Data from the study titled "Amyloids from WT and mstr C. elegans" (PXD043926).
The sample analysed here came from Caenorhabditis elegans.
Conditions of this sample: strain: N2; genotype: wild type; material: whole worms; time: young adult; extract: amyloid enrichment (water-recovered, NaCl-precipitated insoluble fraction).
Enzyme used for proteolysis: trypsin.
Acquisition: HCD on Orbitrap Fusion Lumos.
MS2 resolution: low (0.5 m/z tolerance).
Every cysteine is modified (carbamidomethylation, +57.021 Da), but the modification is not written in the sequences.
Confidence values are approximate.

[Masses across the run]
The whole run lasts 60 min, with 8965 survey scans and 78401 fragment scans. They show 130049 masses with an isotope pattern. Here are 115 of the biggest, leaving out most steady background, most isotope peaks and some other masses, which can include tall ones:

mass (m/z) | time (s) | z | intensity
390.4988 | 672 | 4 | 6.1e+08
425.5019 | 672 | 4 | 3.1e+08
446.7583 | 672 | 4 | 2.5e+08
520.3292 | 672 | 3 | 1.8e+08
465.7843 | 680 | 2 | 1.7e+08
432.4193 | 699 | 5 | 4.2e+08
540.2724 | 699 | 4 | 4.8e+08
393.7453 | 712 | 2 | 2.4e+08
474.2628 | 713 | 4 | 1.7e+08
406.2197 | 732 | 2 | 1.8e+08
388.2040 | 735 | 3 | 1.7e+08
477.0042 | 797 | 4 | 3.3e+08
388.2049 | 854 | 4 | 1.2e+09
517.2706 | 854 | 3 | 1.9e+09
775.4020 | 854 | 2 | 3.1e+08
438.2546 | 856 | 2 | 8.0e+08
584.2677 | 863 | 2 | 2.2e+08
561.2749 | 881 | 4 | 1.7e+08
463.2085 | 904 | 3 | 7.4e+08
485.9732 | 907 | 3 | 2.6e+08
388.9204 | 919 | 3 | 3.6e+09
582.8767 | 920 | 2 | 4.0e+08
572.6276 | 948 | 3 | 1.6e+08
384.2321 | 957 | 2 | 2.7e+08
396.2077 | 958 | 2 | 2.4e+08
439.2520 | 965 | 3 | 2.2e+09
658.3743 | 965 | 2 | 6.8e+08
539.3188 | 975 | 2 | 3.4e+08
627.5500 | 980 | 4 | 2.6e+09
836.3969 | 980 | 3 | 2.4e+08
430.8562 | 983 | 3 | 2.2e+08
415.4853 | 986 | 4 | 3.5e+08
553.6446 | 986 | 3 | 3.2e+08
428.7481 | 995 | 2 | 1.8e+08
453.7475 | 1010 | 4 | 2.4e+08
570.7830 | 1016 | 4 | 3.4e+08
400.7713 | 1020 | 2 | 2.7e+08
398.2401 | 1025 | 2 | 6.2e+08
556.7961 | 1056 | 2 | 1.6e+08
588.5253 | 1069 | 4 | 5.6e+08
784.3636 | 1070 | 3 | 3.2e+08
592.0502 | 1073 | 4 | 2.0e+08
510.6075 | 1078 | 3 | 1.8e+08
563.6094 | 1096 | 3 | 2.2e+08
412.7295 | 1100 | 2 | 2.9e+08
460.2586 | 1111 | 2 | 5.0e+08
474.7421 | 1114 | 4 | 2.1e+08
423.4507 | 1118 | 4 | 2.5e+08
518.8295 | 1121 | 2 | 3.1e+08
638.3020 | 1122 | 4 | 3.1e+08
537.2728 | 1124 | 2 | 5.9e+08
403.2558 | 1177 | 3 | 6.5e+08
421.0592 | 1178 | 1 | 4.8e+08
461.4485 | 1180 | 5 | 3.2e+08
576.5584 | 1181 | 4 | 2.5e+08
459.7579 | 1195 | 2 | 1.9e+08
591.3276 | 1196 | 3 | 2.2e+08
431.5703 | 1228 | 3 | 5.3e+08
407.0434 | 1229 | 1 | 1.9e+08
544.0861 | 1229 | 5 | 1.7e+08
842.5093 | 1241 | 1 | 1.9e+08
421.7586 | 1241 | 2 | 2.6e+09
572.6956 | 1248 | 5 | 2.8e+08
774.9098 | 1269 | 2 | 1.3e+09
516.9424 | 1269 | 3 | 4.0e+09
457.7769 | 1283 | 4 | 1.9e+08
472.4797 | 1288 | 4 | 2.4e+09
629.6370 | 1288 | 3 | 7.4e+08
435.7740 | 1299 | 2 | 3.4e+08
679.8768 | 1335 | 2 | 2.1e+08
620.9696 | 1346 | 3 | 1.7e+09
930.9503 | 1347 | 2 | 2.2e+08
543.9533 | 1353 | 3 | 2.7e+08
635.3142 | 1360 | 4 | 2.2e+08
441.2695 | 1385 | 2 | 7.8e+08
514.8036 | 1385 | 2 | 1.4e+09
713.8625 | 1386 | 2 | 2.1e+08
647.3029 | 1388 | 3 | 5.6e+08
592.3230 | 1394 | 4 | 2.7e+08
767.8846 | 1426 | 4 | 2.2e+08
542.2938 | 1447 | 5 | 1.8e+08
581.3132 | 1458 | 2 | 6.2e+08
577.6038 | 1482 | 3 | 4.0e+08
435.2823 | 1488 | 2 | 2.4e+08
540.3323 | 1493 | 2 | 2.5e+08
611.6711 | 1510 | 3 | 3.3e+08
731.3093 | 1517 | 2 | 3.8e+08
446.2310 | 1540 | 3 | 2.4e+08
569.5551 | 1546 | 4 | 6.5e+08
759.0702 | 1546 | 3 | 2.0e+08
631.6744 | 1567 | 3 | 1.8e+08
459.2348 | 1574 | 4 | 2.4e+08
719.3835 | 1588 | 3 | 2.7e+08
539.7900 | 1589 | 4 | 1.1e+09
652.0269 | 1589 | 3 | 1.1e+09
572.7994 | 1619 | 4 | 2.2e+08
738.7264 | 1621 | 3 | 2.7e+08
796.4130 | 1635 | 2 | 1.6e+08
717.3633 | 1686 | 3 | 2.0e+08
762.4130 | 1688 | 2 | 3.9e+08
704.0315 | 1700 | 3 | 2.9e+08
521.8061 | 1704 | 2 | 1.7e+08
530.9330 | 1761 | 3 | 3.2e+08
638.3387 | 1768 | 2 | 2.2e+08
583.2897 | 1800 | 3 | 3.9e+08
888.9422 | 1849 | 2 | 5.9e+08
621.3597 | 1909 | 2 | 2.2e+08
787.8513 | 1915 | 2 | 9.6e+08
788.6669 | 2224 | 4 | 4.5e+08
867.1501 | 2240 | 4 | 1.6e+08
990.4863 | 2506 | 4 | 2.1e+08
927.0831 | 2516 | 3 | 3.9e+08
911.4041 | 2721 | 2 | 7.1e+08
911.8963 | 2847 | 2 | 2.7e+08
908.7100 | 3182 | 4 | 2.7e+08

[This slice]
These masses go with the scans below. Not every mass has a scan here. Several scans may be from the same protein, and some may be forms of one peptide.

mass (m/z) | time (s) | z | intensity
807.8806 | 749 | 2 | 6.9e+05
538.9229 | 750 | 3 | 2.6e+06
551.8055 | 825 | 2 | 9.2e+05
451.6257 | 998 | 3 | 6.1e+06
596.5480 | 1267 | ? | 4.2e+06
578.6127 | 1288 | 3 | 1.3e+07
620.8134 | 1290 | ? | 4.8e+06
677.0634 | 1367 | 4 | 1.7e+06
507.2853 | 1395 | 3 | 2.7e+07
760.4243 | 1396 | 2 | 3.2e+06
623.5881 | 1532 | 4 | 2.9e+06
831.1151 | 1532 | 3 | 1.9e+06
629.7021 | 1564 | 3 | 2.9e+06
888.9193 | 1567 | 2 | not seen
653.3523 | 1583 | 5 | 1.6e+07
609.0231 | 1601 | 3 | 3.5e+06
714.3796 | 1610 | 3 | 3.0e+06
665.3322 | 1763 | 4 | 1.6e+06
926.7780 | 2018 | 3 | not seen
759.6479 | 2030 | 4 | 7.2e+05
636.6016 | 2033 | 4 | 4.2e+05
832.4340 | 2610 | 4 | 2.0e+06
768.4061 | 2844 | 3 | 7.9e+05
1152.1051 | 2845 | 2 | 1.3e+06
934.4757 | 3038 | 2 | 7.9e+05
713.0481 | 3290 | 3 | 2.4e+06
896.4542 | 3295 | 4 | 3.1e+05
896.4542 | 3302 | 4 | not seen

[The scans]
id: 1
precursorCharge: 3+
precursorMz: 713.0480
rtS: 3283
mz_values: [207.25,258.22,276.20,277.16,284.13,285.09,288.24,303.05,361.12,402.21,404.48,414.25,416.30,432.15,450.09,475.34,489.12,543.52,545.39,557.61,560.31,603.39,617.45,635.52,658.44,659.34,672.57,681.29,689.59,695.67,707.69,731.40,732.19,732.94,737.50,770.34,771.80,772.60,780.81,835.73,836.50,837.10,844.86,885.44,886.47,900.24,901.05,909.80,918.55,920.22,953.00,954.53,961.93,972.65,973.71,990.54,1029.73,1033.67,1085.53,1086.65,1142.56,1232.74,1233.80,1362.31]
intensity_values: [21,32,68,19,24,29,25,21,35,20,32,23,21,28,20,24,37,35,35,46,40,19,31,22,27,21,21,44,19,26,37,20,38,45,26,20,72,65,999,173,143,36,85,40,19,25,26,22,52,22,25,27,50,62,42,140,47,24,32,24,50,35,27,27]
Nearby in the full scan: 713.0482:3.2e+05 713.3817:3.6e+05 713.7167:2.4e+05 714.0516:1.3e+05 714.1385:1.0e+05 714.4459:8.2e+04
Match: ASGSFQPTEFLSNLLEKLR
Confidence: near certain
From: Vitellogenin-6 (vit-6, P18948)
Explained peaks:
* 288.24 = y_2
* 416.30 = y_3
* 543.52 = y_9^2+
* 545.39 = y_4
* 560.31 = b_6-H2O
* 658.44 = y_5
* 780.81 = y_13^2+
* 835.73 = y_14-H2O^2+
* 844.86 = y_14^2+
* 972.65 = y_8
* 973.71 = y_8 13C
* 1033.67 = y_18^2+
* 1232.74 = y_10
* 1233.80 = y_10 13C

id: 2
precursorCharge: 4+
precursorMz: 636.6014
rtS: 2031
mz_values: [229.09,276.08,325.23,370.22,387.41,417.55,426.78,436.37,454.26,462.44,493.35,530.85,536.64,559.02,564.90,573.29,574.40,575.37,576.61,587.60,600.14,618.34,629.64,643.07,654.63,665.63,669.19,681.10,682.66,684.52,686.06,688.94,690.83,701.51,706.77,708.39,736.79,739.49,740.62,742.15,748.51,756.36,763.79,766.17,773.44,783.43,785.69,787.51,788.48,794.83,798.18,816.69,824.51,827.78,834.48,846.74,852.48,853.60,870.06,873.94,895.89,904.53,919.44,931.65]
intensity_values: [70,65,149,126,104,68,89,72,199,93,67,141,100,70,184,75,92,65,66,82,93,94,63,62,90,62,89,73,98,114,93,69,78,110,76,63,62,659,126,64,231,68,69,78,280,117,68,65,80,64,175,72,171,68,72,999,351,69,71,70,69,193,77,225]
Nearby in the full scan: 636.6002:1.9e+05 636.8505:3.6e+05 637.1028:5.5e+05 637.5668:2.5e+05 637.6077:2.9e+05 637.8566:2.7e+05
Match: RVPTPMGLPVQFTSKMPTISSIR
Confidence: near certain
From: Vitellogenin-6 (vit-6, P18948)
Explained peaks:
* 325.23 = a_3
* 370.22 = b_7^2+
* 387.41 = y_7^2+
* 426.78 = b_8^2+
* 436.37 = b_4-H2O
* 454.26 = b_4
* 462.44 = y_4
* 564.90 = y_15^3+
* 684.52 = y_12^2+
* 739.49 = b_7
* 740.62 = b_7 13C
* 748.51 = y_13^2+
* 773.44 = y_7
* 798.18 = y_14^2+
* 824.51 = a_8
* 834.48 = b_8-H2O
* 846.74 = y_15^2+
* 852.48 = b_8
* 853.60 = b_8 13C
* 904.53 = y_8
* 931.65 = y_17^2+ or b_9-H2O

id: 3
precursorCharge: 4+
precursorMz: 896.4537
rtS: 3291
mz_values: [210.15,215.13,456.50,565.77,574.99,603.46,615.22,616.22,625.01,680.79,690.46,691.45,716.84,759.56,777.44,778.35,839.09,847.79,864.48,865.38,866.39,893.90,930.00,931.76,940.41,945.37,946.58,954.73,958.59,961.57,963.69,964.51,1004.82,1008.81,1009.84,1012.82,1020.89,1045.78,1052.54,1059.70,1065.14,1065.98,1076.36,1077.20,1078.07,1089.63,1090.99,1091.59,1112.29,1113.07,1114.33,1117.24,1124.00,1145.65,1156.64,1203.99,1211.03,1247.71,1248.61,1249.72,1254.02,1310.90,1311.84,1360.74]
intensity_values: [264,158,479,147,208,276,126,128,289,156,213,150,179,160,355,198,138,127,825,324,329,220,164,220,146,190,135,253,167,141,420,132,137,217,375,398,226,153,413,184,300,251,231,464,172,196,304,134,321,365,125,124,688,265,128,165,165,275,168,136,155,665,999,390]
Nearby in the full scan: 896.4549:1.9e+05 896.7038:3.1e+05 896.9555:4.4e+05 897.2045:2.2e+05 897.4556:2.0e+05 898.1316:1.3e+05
Match: TLVDMRYPSLAIAEDIARLCESDVSSSFPALR
Confidence: near certain
From: Vitellogenin-6 (vit-6, P18948)
Explained peaks:
* 215.13 = b_2
* 456.50 = y_4
* 603.46 = y_5
* 690.46 = y_6
* 759.56 = y_7-H2O
* 777.44 = y_7
* 778.35 = y_7 13C
* 864.48 = y_8
* 865.38 = y_8 13C
* 954.73 = y_17^2+
* 958.59 = b_8-H2O
* 963.69 = y_9
* 964.51 = y_9 13C
* 1008.81 = b_18^2+ or y_27^3+
* 1052.54 = y_28^3+
* 1065.14 = b_19^2+
* 1090.99 = y_29^3+
* 1112.29 = y_20^2+
* 1124.00 = y_30^3+
* 1247.71 = b_11
* 1248.61 = b_11 13C
* 1310.90 = b_23^2+
* 1360.74 = b_12

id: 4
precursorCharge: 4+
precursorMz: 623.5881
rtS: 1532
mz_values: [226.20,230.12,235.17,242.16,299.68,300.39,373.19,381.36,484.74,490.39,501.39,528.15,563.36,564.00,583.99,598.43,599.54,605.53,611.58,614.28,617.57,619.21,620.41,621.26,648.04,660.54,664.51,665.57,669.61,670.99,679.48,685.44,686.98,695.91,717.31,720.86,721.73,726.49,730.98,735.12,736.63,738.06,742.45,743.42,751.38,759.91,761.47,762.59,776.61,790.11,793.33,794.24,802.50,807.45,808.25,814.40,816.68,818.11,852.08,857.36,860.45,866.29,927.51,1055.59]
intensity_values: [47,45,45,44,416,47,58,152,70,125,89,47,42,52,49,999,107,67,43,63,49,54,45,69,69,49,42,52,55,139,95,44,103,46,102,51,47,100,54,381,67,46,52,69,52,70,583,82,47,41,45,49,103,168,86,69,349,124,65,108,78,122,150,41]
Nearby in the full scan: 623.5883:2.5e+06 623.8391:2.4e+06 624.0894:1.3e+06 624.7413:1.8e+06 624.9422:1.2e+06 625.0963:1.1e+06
Match: TQIRGEELKATIQYVYPQTPR
Confidence: near certain
From: Vitellogenin-6 (vit-6, P18948)
Explained peaks:
* 230.12 = b_2
* 299.68 = y_5^2+
* 373.19 = y_3
* 381.36 = y_6^2+
* 490.39 = b_13^3+
* 501.39 = y_4
* 564.00 = b_10^2+
* 598.43 = y_5
* 599.54 = y_5 13C
* 670.99 = b_12^2+
* 685.44 = b_6
* 717.31 = y_18^3+
* 735.12 = b_13^2+
* 743.42 = y_6-H2O
* 761.47 = y_6
* 762.59 = y_6 13C
* 807.45 = b_14-H2O^2+
* 814.40 = b_7
* 816.68 = b_14^2+
* 857.36 = b_15-H2O^2+ or b_15-NH3^2+
* 860.45 = y_7
* 866.29 = b_15^2+
* 927.51 = b_8
* 1055.59 = b_9

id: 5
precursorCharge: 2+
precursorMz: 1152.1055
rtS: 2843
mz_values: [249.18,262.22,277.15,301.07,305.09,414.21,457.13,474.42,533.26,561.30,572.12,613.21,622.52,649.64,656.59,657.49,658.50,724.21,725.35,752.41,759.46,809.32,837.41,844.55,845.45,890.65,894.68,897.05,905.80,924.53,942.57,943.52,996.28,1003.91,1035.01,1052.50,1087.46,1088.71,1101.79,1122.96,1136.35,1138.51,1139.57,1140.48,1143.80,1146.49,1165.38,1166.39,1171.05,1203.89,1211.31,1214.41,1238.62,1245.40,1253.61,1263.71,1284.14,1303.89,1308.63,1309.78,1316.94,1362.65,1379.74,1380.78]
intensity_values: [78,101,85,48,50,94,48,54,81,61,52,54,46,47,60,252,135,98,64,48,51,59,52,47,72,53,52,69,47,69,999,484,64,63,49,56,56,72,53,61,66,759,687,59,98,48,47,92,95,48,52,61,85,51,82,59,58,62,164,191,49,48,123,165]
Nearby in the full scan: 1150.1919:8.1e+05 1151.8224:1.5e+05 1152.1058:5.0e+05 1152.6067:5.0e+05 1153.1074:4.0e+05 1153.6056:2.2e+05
Match: YLFN[Deamidated]GQLSAGLPVPSTPQGISR
Confidence: very likely
From: Vitellogenin-6 (vit-6, P18948)
Explained peaks:
* 249.18 = a_2
* 262.22 = y_2
* 277.15 = b_2
* 414.21 = y_4-H2O
* 657.49 = y_6
* 658.50 = y_6 13C
* 724.21 = b_6
* 809.32 = a_7
* 837.41 = b_7
* 845.45 = y_8
* 942.57 = y_9
* 943.52 = y_9 13C
* 1052.50 = b_10
* 1138.51 = y_11
* 1139.57 = y_11 13C
* 1308.63 = y_13
* 1362.65 = y_14-NH3
* 1379.74 = y_14

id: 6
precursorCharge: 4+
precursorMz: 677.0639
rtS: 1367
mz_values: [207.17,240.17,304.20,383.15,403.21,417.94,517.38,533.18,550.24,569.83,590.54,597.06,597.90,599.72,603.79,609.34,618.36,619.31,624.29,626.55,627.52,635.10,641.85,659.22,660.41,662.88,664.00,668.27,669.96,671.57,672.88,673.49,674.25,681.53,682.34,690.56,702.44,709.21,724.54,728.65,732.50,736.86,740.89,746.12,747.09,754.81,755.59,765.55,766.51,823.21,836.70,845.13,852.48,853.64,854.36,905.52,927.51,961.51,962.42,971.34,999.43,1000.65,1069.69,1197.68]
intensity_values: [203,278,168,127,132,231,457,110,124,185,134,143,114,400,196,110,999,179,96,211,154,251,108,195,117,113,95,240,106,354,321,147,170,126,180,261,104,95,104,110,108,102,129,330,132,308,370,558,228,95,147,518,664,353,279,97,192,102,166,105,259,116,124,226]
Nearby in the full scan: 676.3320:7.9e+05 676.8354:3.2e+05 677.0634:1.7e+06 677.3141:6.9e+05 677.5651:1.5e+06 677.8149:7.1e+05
Match: EKYEGAEKSDNQEPTFSFTNVER
Confidence: near certain
From: Vitellogenin-6 (vit-6, P18948)
Explained peaks:
* 240.17 = b_2-H2O
* 304.20 = y_2
* 403.21 = y_3
* 517.38 = y_4
* 550.24 = b_4
* 618.36 = y_5
* 619.31 = y_5 13C
* 626.55 = b_11^2+
* 672.88 = prec-H2O^4+
* 681.53 = b_12-H2O^2+
* 690.56 = b_12^2+
* 746.12 = b_13-H2O^2+
* 754.81 = b_13^2+
* 765.55 = y_6
* 766.51 = y_6 13C
* 852.48 = y_7
* 853.64 = y_7 13C
* 927.51 = b_16^2+
* 999.43 = y_8
* 1069.69 = y_19-H2O^2+
* 1197.68 = y_10

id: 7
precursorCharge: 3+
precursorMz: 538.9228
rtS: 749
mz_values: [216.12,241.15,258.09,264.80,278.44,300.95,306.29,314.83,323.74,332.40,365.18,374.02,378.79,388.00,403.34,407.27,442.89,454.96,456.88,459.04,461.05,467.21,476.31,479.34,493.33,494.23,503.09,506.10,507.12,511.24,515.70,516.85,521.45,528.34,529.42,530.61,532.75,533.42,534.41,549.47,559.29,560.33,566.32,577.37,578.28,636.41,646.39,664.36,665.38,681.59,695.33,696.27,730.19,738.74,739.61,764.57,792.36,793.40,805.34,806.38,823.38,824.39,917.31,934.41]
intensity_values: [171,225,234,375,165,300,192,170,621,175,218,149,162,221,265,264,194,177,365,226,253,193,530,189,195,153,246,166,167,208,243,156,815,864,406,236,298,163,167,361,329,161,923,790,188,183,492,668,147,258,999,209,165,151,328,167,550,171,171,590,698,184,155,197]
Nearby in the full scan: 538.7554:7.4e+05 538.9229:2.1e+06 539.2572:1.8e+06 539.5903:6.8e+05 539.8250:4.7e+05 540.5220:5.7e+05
Match: TRFATSQQESNSMK
Confidence: near certain
From: Vitellogenin-6 (vit-6, P18948)
Explained peaks:
* 241.15 = b_2-NH3
* 258.09 = b_2
* 365.18 = y_3
* 461.05 = b_8^2+
* 476.31 = b_4 or y_8^2+
* 479.34 = y_4
* 559.29 = b_5-H2O
* 566.32 = y_5
* 577.37 = b_5
* 578.28 = b_5 13C
* 636.41 = a_6
* 646.39 = b_6-H2O
* 664.36 = b_6
* 665.38 = b_6 13C
* 695.33 = y_6
* 696.27 = y_6 13C
* 792.36 = b_7
* 793.40 = b_7 13C
* 823.38 = y_7
* 824.39 = y_7 13C
* 934.41 = y_8-NH3

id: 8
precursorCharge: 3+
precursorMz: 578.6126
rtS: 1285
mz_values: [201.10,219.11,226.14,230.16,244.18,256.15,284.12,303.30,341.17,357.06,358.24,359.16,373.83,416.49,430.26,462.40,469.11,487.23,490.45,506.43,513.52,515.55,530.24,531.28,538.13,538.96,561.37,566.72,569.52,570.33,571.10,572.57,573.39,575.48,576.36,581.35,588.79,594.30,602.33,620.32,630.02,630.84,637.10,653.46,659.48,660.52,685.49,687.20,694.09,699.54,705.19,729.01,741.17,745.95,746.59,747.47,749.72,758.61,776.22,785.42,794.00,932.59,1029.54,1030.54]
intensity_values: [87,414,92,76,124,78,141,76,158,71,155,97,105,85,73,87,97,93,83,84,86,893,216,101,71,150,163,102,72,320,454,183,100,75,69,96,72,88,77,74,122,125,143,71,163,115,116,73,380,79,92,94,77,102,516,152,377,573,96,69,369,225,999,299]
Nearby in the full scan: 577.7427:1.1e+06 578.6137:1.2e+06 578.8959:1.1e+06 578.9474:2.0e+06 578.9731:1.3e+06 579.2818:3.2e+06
Match: FAENDQPWSENIKR
Confidence: near certain
From: Vitellogenin-6 (vit-6, P18948)
Explained peaks:
* 201.10 = b_2-H2O
* 219.11 = b_2
* 303.30 = y_2
* 373.83 = y_6^2+
* 416.49 = y_3
* 462.40 = b_4
* 515.55 = y_8^2+
* 530.24 = y_4
* 531.28 = y_4 13C
* 538.13 = b_9^2+
* 637.10 = y_10^2+
* 659.48 = y_5
* 687.20 = b_6-H2O
* 694.09 = y_11^2+
* 705.19 = b_6
* 746.59 = y_6
* 747.47 = y_6 13C
* 758.61 = y_12^2+
* 794.00 = y_13^2+
* 932.59 = y_7
* 1029.54 = y_8
* 1030.54 = y_8 13C

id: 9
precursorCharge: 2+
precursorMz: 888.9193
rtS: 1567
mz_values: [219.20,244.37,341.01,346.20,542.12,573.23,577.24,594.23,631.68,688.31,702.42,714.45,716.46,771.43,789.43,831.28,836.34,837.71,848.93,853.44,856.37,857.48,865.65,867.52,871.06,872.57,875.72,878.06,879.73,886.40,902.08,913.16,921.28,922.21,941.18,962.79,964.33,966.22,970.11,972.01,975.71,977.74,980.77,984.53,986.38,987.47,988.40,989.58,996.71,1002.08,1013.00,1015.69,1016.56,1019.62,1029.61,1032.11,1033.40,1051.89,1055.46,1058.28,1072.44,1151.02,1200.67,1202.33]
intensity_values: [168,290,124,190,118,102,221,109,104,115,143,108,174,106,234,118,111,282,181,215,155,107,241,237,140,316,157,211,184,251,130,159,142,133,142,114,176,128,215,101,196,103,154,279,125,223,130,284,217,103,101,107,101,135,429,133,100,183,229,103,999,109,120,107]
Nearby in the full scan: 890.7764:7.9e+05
Against scan 8, the neutral mass is about 43.01 Da heavier. The peaks in common include that scan's b_2. Moved by the same mass: that scan's y_2 to 346.20, y_4 to 573.23, y_5 to 702.42, y_6 to 789.43, y_8 to 1072.44.
Match: FAENDQPWSENIK[Carbamyl]R
Confidence: very likely
From: Vitellogenin-6 (vit-6, P18948)
Explained peaks:
* 219.20 = b_2
* 346.20 = y_2
* 573.23 = y_4
* 577.24 = b_5
* 688.31 = b_6-NH3
* 702.42 = y_5
* 771.43 = y_6-H2O
* 789.43 = y_6
* 1072.44 = y_8
* 1200.67 = y_9

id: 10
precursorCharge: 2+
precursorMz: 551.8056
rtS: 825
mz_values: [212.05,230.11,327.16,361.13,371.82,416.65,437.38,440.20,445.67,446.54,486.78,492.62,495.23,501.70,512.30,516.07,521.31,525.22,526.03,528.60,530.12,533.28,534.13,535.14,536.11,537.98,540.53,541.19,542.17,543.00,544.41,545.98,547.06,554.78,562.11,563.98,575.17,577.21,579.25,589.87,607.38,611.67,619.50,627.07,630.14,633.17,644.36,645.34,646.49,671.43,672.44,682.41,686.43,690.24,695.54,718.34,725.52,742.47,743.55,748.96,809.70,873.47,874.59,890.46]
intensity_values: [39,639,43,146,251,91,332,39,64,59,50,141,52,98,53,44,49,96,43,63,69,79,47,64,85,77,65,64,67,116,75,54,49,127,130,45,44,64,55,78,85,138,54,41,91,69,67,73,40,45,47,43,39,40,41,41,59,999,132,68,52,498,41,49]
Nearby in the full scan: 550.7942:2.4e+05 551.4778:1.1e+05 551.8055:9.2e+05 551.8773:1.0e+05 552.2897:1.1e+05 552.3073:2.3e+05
Match: TQMPTKIQR
Confidence: very likely
From: Vitellogenin-6 (vit-6, P18948)
Explained peaks:
* 212.05 = b_2-H2O
* 230.11 = b_2
* 361.13 = b_3
* 371.82 = y_6^2+
* 437.38 = y_7^2+
* 440.20 = b_4-H2O
* 541.19 = b_5-H2O
* 542.17 = b_5-NH3
* 543.00 = prec-H2O^2+
* 544.41 = y_4
* 645.34 = y_5
* 646.49 = y_5 13C
* 725.52 = y_6-NH3
* 742.47 = y_6
* 743.55 = y_6 13C
* 873.47 = y_7
* 874.59 = y_7 13C

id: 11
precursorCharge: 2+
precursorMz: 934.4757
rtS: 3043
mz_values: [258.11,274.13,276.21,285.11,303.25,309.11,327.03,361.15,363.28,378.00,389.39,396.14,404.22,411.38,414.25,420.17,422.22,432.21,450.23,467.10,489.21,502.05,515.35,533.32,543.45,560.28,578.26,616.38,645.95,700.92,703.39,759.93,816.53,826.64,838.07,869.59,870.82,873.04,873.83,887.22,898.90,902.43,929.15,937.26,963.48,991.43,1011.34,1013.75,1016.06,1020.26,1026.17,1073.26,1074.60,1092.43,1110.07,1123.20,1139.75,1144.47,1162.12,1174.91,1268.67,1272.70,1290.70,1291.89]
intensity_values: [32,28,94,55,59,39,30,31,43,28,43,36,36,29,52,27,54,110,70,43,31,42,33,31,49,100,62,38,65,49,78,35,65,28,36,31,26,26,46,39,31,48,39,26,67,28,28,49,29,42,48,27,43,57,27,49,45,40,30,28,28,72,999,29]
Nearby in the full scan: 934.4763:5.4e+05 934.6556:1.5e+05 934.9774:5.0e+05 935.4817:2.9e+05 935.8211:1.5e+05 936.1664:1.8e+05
Compared with scan 1, this peptide measures about 269.19 Da lighter. Moved by the same mass: that scan's y_4 to 276.21 (y_2 here), y_5 to 389.39 (y_3 here), y_8 to 703.39 (y_6 here), y_10 to 963.48 (y_8 here).
Match: ASGSFQPTEFLSNLLEK
Confidence: near certain
From: Vitellogenin-6 (vit-6, P18948)
Explained peaks:
* 258.11 = y_2-H2O
* 276.21 = y_2
* 285.11 = b_4-H2O
* 303.25 = b_4
* 389.39 = y_3
* 422.22 = a_5
* 432.21 = b_5-H2O
* 450.23 = b_5
* 560.28 = b_6-H2O
* 578.26 = b_6
* 616.38 = y_5
* 703.39 = y_6
* 816.53 = y_7
* 963.48 = y_8
* 1074.60 = y_9-H2O
* 1272.70 = y_11-H2O
* 1290.70 = y_11
* 1291.89 = y_11 13C

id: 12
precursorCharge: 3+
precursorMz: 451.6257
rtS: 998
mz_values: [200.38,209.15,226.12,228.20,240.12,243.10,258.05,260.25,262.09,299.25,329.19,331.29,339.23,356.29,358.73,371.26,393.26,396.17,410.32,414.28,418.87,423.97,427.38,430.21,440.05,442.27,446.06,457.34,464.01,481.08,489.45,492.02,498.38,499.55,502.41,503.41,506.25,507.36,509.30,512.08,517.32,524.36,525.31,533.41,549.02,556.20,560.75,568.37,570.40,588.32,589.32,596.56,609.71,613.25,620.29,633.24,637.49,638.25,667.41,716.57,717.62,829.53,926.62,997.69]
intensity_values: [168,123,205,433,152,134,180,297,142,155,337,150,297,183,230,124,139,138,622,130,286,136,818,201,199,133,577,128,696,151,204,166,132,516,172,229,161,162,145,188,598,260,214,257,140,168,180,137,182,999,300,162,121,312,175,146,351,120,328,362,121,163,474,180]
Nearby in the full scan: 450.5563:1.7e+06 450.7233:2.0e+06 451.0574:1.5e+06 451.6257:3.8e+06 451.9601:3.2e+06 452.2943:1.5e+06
Match: KNIAPLKASVAIK
Confidence: near certain
From: Vitellogenin-6 (vit-6, P18948)
Explained peaks:
* 226.12 = b_2-NH3
* 243.10 = b_2
* 260.25 = y_2
* 331.29 = y_3
* 339.23 = b_3-NH3
* 356.29 = b_3
* 358.73 = y_7^2+
* 418.87 = b_8^2+
* 427.38 = b_4
* 430.21 = y_4
* 446.06 = prec-H2O^3+
* 464.01 = y_9^2+
* 499.55 = y_10^2+
* 507.36 = b_5-NH3
* 512.08 = b_10^2+
* 517.32 = y_5
* 524.36 = b_5
* 556.20 = y_11^2+
* 588.32 = y_6
* 589.32 = y_6 13C
* 613.25 = y_12^2+
* 637.49 = b_6
* 716.57 = y_7
* 717.62 = y_7 13C
* 829.53 = y_8
* 926.62 = y_9
* 997.69 = y_10

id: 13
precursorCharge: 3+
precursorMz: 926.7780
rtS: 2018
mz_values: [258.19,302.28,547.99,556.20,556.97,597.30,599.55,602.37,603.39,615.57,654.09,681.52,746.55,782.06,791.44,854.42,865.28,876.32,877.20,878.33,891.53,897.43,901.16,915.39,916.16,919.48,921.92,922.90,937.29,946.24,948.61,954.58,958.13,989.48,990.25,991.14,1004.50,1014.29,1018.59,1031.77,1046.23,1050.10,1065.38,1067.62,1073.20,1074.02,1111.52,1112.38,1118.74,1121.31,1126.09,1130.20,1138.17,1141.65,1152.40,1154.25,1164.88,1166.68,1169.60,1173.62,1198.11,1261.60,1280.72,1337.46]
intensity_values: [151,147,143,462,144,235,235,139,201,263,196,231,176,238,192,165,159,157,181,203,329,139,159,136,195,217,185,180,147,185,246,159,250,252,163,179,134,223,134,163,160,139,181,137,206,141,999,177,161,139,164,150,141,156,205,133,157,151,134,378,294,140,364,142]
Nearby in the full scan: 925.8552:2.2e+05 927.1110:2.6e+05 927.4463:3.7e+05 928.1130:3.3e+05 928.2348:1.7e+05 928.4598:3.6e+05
Match: AFTLSLLRSYANNESPCEQTFSSR
Confidence: near certain
From: Vitellogenin-6 (vit-6, P18948)
Explained peaks:
* 556.20 = y_9^2+
* 597.30 = y_5
* 854.42 = y_7
* 989.48 = b_9
* 1014.29 = y_8
* 1018.59 = b_18-H2O^2+
* 1111.52 = y_9
* 1112.38 = y_9 13C
* 1130.20 = y_19^2+
* 1152.40 = b_10
* 1173.62 = y_20^2+
* 1280.72 = y_22^2+
* 1337.46 = b_12

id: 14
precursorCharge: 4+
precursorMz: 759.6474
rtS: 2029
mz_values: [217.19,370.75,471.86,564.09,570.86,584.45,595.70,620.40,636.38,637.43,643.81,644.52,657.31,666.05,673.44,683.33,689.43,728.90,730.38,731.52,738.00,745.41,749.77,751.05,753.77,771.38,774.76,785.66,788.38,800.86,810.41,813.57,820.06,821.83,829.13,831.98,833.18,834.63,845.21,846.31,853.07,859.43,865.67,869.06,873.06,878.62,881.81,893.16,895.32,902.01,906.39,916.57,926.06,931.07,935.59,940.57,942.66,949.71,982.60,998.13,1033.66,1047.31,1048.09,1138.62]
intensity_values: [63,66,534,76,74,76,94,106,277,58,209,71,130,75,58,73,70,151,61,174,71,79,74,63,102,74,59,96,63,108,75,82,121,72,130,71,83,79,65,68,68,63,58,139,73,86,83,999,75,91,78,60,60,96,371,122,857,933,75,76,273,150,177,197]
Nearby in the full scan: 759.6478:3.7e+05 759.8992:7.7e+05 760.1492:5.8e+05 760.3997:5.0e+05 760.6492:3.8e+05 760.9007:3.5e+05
Against scan 5, the neutral mass is about 732.36 Da heavier. Recurring here: that scan's y_6, y_9 and y_11.
Match: AGREYRYLFN[Deamidated]GQLSAGLPVPSTPQGISR
Confidence: very likely
From: Vitellogenin-6 (vit-6, P18948)
Explained peaks:
* 471.86 = y_9^2+
* 595.70 = b_16^3+
* 636.38 = b_10^2+
* 657.31 = y_6
* 728.90 = b_12^2+
* 785.66 = b_13^2+
* 820.06 = b_14-H2O^2+
* 829.13 = b_14^2+
* 869.06 = b_24^3+ or y_24-H2O^3+
* 893.16 = b_16^2+
* 940.57 = y_19^2+ or b_17-H2O^2+
* 942.66 = y_9
* 949.71 = b_17^2+
* 998.13 = b_18^2+
* 1138.62 = y_11

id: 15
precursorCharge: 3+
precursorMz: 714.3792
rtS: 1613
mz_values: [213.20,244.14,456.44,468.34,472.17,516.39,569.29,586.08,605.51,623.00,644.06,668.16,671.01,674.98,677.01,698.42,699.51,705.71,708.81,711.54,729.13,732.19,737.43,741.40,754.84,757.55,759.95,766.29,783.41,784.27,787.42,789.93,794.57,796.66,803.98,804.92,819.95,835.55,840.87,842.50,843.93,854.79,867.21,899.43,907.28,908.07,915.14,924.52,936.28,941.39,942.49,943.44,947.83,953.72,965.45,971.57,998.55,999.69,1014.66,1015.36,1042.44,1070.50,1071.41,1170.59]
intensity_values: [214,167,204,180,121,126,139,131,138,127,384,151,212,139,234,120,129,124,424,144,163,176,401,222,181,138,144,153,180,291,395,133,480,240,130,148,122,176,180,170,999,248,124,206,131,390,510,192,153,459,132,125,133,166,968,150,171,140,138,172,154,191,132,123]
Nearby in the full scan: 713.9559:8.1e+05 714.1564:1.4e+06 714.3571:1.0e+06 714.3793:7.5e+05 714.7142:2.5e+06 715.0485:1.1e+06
Match: IVDKLVQQFESASTRYEK
Confidence: near certain
From: Vitellogenin-6 (vit-6, P18948)
Explained peaks:
* 213.20 = b_2
* 456.44 = b_4
* 569.29 = b_5
* 605.51 = y_15^3+
* 644.06 = y_16^3+ or b_11^2+
* 677.01 = y_17^3+
* 708.81 = prec-H2O^3+
* 737.43 = y_12^2+
* 783.41 = y_6
* 796.66 = b_7
* 941.39 = y_8
* 942.49 = y_8 13C
* 965.45 = y_16^2+
* 1014.66 = y_17^2+
* 1070.50 = y_9
* 1071.41 = y_9 13C

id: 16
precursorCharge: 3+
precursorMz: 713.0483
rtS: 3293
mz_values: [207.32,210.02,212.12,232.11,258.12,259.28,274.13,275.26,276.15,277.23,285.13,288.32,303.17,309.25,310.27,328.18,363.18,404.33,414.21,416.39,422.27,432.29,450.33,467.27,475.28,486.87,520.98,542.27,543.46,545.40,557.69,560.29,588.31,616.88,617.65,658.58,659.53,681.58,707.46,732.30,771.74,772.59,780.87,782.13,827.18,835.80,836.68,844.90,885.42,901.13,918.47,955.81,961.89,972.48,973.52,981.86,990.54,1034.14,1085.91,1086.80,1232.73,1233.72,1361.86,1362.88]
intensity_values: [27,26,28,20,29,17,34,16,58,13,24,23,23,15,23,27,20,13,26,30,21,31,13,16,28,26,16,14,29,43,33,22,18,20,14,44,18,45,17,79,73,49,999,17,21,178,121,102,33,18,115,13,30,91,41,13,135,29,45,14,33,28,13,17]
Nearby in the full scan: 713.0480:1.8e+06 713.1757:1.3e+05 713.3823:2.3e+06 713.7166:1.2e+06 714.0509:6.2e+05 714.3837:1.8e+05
Same precursor as scan 1 and at about the same time. Shared peaks include scan 1's y_3, y_4, y_5, y_8, y_9^2+, y_10, y_13^2+ and y_14^2+.
Match: ASGSFQPTEFLSNLLEKLR
Confidence: near certain
From: Vitellogenin-6 (vit-6, P18948)
Explained peaks:
* 285.13 = b_4-H2O
* 288.32 = y_2
* 303.17 = b_4
* 416.39 = y_3
* 422.27 = a_5
* 432.29 = b_5-H2O
* 486.87 = y_8^2+
* 543.46 = y_9^2+
* 545.40 = y_4
* 560.29 = b_6-H2O
* 658.58 = y_5
* 659.53 = y_5 13C
* 681.58 = y_11^2+
* 780.87 = y_13^2+
* 835.80 = y_14-H2O^2+
* 844.90 = y_14^2+
* 918.47 = y_15^2+
* 961.89 = y_16^2+
* 972.48 = y_8
* 973.52 = y_8 13C
* 1085.91 = y_9
* 1086.80 = y_9 13C
* 1232.73 = y_10
* 1233.72 = y_10 13C
* 1361.86 = y_11

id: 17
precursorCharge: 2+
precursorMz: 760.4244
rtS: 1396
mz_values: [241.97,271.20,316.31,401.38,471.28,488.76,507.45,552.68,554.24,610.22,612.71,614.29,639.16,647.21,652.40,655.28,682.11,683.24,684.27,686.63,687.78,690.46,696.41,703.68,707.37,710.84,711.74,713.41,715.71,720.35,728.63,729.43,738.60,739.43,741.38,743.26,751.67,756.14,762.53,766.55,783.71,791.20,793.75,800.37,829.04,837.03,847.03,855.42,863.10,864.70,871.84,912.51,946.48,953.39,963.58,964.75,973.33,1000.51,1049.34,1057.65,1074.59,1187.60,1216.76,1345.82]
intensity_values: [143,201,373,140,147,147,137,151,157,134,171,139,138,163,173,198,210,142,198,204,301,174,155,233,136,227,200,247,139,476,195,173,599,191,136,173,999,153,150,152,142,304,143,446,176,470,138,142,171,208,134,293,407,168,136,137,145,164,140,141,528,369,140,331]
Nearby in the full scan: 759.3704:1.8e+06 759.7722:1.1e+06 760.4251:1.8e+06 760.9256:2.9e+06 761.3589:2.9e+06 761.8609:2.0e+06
Match: IAMIQSRPVTFTR
Confidence: very likely
From: Vitellogenin-6 (vit-6, P18948)
Explained peaks:
* 316.31 = b_3
* 720.35 = y_6
* 751.67 = prec-H2O^2+
* 800.37 = b_7
* 963.58 = y_8
* 1345.82 = b_12

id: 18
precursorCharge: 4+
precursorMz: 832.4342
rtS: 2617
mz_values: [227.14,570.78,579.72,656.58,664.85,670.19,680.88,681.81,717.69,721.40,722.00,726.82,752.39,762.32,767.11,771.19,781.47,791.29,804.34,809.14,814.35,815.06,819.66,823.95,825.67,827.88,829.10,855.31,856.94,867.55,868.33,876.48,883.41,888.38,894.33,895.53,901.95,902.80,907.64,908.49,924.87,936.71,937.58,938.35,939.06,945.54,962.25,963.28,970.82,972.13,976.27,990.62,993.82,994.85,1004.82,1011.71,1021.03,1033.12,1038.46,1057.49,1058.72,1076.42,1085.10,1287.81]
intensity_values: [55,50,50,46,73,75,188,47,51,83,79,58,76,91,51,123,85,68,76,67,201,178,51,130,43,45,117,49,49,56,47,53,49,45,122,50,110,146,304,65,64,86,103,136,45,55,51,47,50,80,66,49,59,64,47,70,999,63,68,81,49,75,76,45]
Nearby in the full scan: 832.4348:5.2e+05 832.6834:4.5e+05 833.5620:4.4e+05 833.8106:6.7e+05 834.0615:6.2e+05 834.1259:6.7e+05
Match: MSALHQIIYTQPEWSVLSQIGNQLRQER isolated at M+1
Confidence: very likely
From: Vitellogenin-6 (vit-6, P18948)
Explained peaks:
* 579.72 = b_10^2+
* 680.88 = y_17^3+
* 721.40 = y_12^2+
* 771.19 = y_13^2+
* 781.47 = b_7
* 814.35 = y_14^2+
* 829.10 = y_6
* 876.48 = b_8-H2O
* 894.33 = b_8
* 895.53 = b_8 13C
* 907.64 = y_15^2+
* 972.13 = y_16^2+
* 1021.03 = y_17^2+
* 1057.49 = b_9

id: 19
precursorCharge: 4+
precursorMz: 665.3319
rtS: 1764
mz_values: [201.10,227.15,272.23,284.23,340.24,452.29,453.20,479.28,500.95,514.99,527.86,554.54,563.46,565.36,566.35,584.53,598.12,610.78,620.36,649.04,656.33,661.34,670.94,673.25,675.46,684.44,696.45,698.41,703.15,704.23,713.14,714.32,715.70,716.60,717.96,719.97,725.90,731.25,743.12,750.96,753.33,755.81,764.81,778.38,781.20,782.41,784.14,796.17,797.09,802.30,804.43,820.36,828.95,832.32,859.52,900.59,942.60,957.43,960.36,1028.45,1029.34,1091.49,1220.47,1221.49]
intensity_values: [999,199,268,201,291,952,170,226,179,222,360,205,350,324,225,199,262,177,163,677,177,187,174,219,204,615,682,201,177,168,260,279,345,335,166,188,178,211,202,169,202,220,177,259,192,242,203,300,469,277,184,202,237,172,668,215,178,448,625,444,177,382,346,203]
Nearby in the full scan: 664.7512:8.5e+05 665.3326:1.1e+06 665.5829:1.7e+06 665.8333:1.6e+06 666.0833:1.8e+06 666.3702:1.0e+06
Match: TVAPDARQYPEPIEMTYMLPAHK
Confidence: near certain
From: Vitellogenin-6 (vit-6, P18948)
Explained peaks:
* 201.10 = b_2
* 272.23 = b_3
* 284.23 = y_2
* 452.29 = y_4
* 453.20 = y_4 13C
* 565.36 = y_5
* 610.78 = y_10^2+
* 696.45 = y_6
* 715.70 = y_12^2+
* 719.97 = b_13^2+
* 725.90 = y_18^3+
* 828.95 = y_14^2+
* 859.52 = y_7
* 900.59 = b_16^2+
* 960.36 = y_8
* 1091.49 = y_9
* 1220.47 = y_10
* 1221.49 = y_10 13C

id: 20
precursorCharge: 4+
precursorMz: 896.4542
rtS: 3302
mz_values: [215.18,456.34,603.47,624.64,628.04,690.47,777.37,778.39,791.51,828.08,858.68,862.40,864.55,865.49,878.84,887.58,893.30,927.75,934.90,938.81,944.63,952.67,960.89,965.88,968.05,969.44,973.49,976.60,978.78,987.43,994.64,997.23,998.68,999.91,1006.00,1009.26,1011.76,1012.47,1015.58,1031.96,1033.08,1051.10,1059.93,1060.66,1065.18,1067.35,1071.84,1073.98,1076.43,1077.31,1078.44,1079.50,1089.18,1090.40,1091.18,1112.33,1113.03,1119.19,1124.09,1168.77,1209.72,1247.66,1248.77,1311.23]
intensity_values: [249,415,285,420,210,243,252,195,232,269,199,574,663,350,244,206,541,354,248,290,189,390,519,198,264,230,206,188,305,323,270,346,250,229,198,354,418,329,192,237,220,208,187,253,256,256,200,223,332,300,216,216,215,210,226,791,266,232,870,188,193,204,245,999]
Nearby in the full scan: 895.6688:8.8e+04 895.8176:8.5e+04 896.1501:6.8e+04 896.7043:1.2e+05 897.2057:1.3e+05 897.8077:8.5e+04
Same precursor as scan 3 and at about the same time. Shared peaks include that scan's b_11, b_19^2+, y_4, y_5, y_6, y_7, y_8 and y_20^2+.
Match: TLVDMRYPSLAIAEDIARLCESDVSSSFPALR
Confidence: near certain
From: Vitellogenin-6 (vit-6, P18948)
Explained peaks:
* 215.18 = b_2
* 456.34 = y_4
* 603.47 = y_5
* 624.64 = b_11^2+
* 690.47 = y_6
* 777.37 = y_7
* 862.40 = y_15^2+ or b_7-NH3
* 864.55 = y_8
* 865.49 = y_8 13C
* 976.60 = b_8
* 1012.47 = y_18^2+
* 1060.66 = y_10-H2O
* 1065.18 = b_19^2+
* 1076.43 = y_19^2+
* 1112.33 = y_20^2+
* 1168.77 = y_21^2+
* 1209.72 = b_21^2+
* 1247.66 = b_11

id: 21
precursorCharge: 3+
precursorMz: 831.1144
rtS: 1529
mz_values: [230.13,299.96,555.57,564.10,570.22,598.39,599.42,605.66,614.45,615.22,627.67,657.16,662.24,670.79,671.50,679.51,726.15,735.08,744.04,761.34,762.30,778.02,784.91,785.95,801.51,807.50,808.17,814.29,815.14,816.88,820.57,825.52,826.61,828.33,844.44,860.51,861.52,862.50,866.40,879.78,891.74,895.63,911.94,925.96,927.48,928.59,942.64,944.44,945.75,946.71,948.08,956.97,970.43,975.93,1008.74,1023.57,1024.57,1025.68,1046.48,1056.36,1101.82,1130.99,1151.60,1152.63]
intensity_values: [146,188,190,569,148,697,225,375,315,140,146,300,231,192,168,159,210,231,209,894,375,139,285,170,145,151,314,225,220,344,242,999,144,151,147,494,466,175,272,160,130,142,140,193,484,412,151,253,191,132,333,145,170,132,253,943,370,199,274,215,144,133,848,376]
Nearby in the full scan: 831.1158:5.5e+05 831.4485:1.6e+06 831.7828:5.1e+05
Same neutral mass as scan 4, in a different charge state and at about the same time. The peaks in common include that scan's b_8, b_10^2+, b_12^2+, b_13^2+, b_14^2+, y_5, y_6 and y_7.
Match: TQIRGEELKATIQYVYPQTPR
Confidence: near certain
From: Vitellogenin-6 (vit-6, P18948)
Explained peaks:
* 230.13 = b_2
* 564.10 = b_10^2+
* 598.39 = y_5
* 599.42 = y_5 13C
* 614.45 = b_11^2+
* 670.79 = b_12^2+
* 726.15 = b_13-H2O^2+
* 735.08 = b_13^2+
* 761.34 = y_6
* 762.30 = y_6 13C
* 807.50 = b_14-H2O^2+
* 814.29 = b_7
* 816.88 = b_14^2+
* 825.52 = prec-H2O^3+
* 860.51 = y_7
* 927.48 = b_8
* 1023.57 = y_8
* 1024.57 = y_8 13C
* 1101.82 = b_19-H2O^2+
* 1151.60 = y_9
* 1152.63 = y_9 13C

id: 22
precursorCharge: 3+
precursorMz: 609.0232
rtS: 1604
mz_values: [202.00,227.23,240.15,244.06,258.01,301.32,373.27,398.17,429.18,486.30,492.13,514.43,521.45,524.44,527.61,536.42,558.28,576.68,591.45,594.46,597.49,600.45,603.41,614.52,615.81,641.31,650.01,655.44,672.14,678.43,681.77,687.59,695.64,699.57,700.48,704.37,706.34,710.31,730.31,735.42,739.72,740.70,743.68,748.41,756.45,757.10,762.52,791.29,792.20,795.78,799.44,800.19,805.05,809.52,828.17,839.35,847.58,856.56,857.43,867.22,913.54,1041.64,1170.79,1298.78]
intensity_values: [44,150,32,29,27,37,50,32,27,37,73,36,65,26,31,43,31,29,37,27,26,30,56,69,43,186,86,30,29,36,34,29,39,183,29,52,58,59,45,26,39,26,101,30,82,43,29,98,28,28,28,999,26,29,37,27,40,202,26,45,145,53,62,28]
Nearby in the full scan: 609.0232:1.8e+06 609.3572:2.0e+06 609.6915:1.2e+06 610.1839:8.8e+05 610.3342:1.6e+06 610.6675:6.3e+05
Match: LLSNVQEKGLEQIVVR
Confidence: near certain
From: Vitellogenin-6 (vit-6, P18948)
Explained peaks:
* 227.23 = b_2
* 373.27 = y_3
* 486.30 = y_4
* 521.45 = y_9^2+
* 614.52 = y_5
* 641.31 = y_11-NH3^2+ or y_11-H2O^2+
* 650.01 = y_11^2+
* 655.44 = b_6
* 699.57 = y_12^2+
* 743.68 = y_6
* 756.45 = y_13^2+ or a_7
* 791.29 = y_14-H2O^2+ or y_14-NH3^2+
* 800.19 = y_14^2+
* 856.56 = y_7
* 857.43 = y_7 13C
* 913.54 = y_8
* 1041.64 = y_9
* 1170.79 = y_10
* 1298.78 = y_11

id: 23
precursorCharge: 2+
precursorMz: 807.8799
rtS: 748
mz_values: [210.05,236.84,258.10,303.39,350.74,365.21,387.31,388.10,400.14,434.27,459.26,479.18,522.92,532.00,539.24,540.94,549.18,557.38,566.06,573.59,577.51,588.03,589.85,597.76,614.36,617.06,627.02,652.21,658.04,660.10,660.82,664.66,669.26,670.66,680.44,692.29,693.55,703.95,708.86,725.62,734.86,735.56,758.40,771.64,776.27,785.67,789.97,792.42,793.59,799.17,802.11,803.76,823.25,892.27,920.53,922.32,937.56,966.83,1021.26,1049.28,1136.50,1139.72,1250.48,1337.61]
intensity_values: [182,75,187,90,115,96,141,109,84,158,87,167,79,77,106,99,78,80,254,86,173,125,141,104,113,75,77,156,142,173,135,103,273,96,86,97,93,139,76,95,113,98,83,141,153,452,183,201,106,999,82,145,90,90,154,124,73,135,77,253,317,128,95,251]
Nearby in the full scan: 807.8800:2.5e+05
Same neutral mass as scan 7, at another charge and at about the same time. Shared peaks include that scan's b_2, b_5, b_7, y_3, y_4, y_5 and y_7.
Match: TRFATSQQESNSMK
Confidence: near certain
From: Vitellogenin-6 (vit-6, P18948)
Explained peaks:
* 258.10 = b_2
* 365.21 = y_3
* 387.31 = b_3-H2O
* 459.26 = b_4-NH3
* 479.18 = y_4
* 566.06 = y_5
* 577.51 = b_5
* 792.42 = b_7
* 793.59 = b_7 13C
* 799.17 = prec-H2O^2+
* 823.25 = y_7
* 920.53 = b_8
* 1021.26 = y_9-NH3
* 1049.28 = b_9
* 1136.50 = b_10
* 1250.48 = b_11
* 1337.61 = b_12

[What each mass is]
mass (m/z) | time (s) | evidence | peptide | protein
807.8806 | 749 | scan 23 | TRFATSQQESNSMK | vit-6
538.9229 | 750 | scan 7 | TRFATSQQESNSMK | vit-6
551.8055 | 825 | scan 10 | TQMPTKIQR | vit-6
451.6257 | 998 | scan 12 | KNIAPLKASVAIK | vit-6
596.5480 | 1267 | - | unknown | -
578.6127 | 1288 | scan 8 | FAENDQPWSENIKR | vit-6
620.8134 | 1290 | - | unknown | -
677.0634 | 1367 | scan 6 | EKYEGAEKSDNQEPTFSFTNVER | vit-6
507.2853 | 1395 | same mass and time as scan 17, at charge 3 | IAMIQSRPVTFTR | vit-6
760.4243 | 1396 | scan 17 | IAMIQSRPVTFTR | vit-6
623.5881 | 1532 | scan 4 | TQIRGEELKATIQYVYPQTPR | vit-6
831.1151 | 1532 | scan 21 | TQIRGEELKATIQYVYPQTPR | vit-6
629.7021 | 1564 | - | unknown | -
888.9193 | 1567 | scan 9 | FAENDQPWSENIK[Carbamyl]R | vit-6
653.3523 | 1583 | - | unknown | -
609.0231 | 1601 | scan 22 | LLSNVQEKGLEQIVVR | vit-6
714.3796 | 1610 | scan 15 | IVDKLVQQFESASTRYEK | vit-6
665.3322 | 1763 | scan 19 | TVAPDARQYPEPIEMTYMLPAHK | vit-6
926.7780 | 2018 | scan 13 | AFTLSLLRSYANNESPCEQTFSSR | vit-6
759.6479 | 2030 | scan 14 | AGREYRYLFN[Deamidated]GQLSAGLPVPSTPQGISR | vit-6
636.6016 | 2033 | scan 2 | RVPTPMGLPVQFTSKMPTISSIR | vit-6
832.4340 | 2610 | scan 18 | MSALHQIIYTQPEWSVLSQIGNQLRQER isolated at M+1 | vit-6
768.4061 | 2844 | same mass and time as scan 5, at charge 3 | YLFN[Deamidated]GQLSAGLPVPSTPQGISR | vit-6
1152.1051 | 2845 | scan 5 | YLFN[Deamidated]GQLSAGLPVPSTPQGISR | vit-6
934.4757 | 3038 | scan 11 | ASGSFQPTEFLSNLLEK | vit-6
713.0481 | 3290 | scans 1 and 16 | ASGSFQPTEFLSNLLEKLR | vit-6
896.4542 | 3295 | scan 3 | TLVDMRYPSLAIAEDIARLCESDVSSSFPALR | vit-6
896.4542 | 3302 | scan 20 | TLVDMRYPSLAIAEDIARLCESDVSSSFPALR | vit-6

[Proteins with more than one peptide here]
- Scans 1, 2, 3, 4, 5, 6, 7, 8, 9, 10, 11, 12, 13, 14, 15, 16, 17, 18, 19, 20, 21, 22 and 23: 18 peptides of Vitellogenin-6 (vit-6, P18948). These scans cover residues 36-63, 85-98, 137-150, 164-186, 436-480, 519-536, 581-589, 606-633, 639-662, 749-764, 768-786, 862-884, 970-1005 and 1141-1161 of its 1651 residues.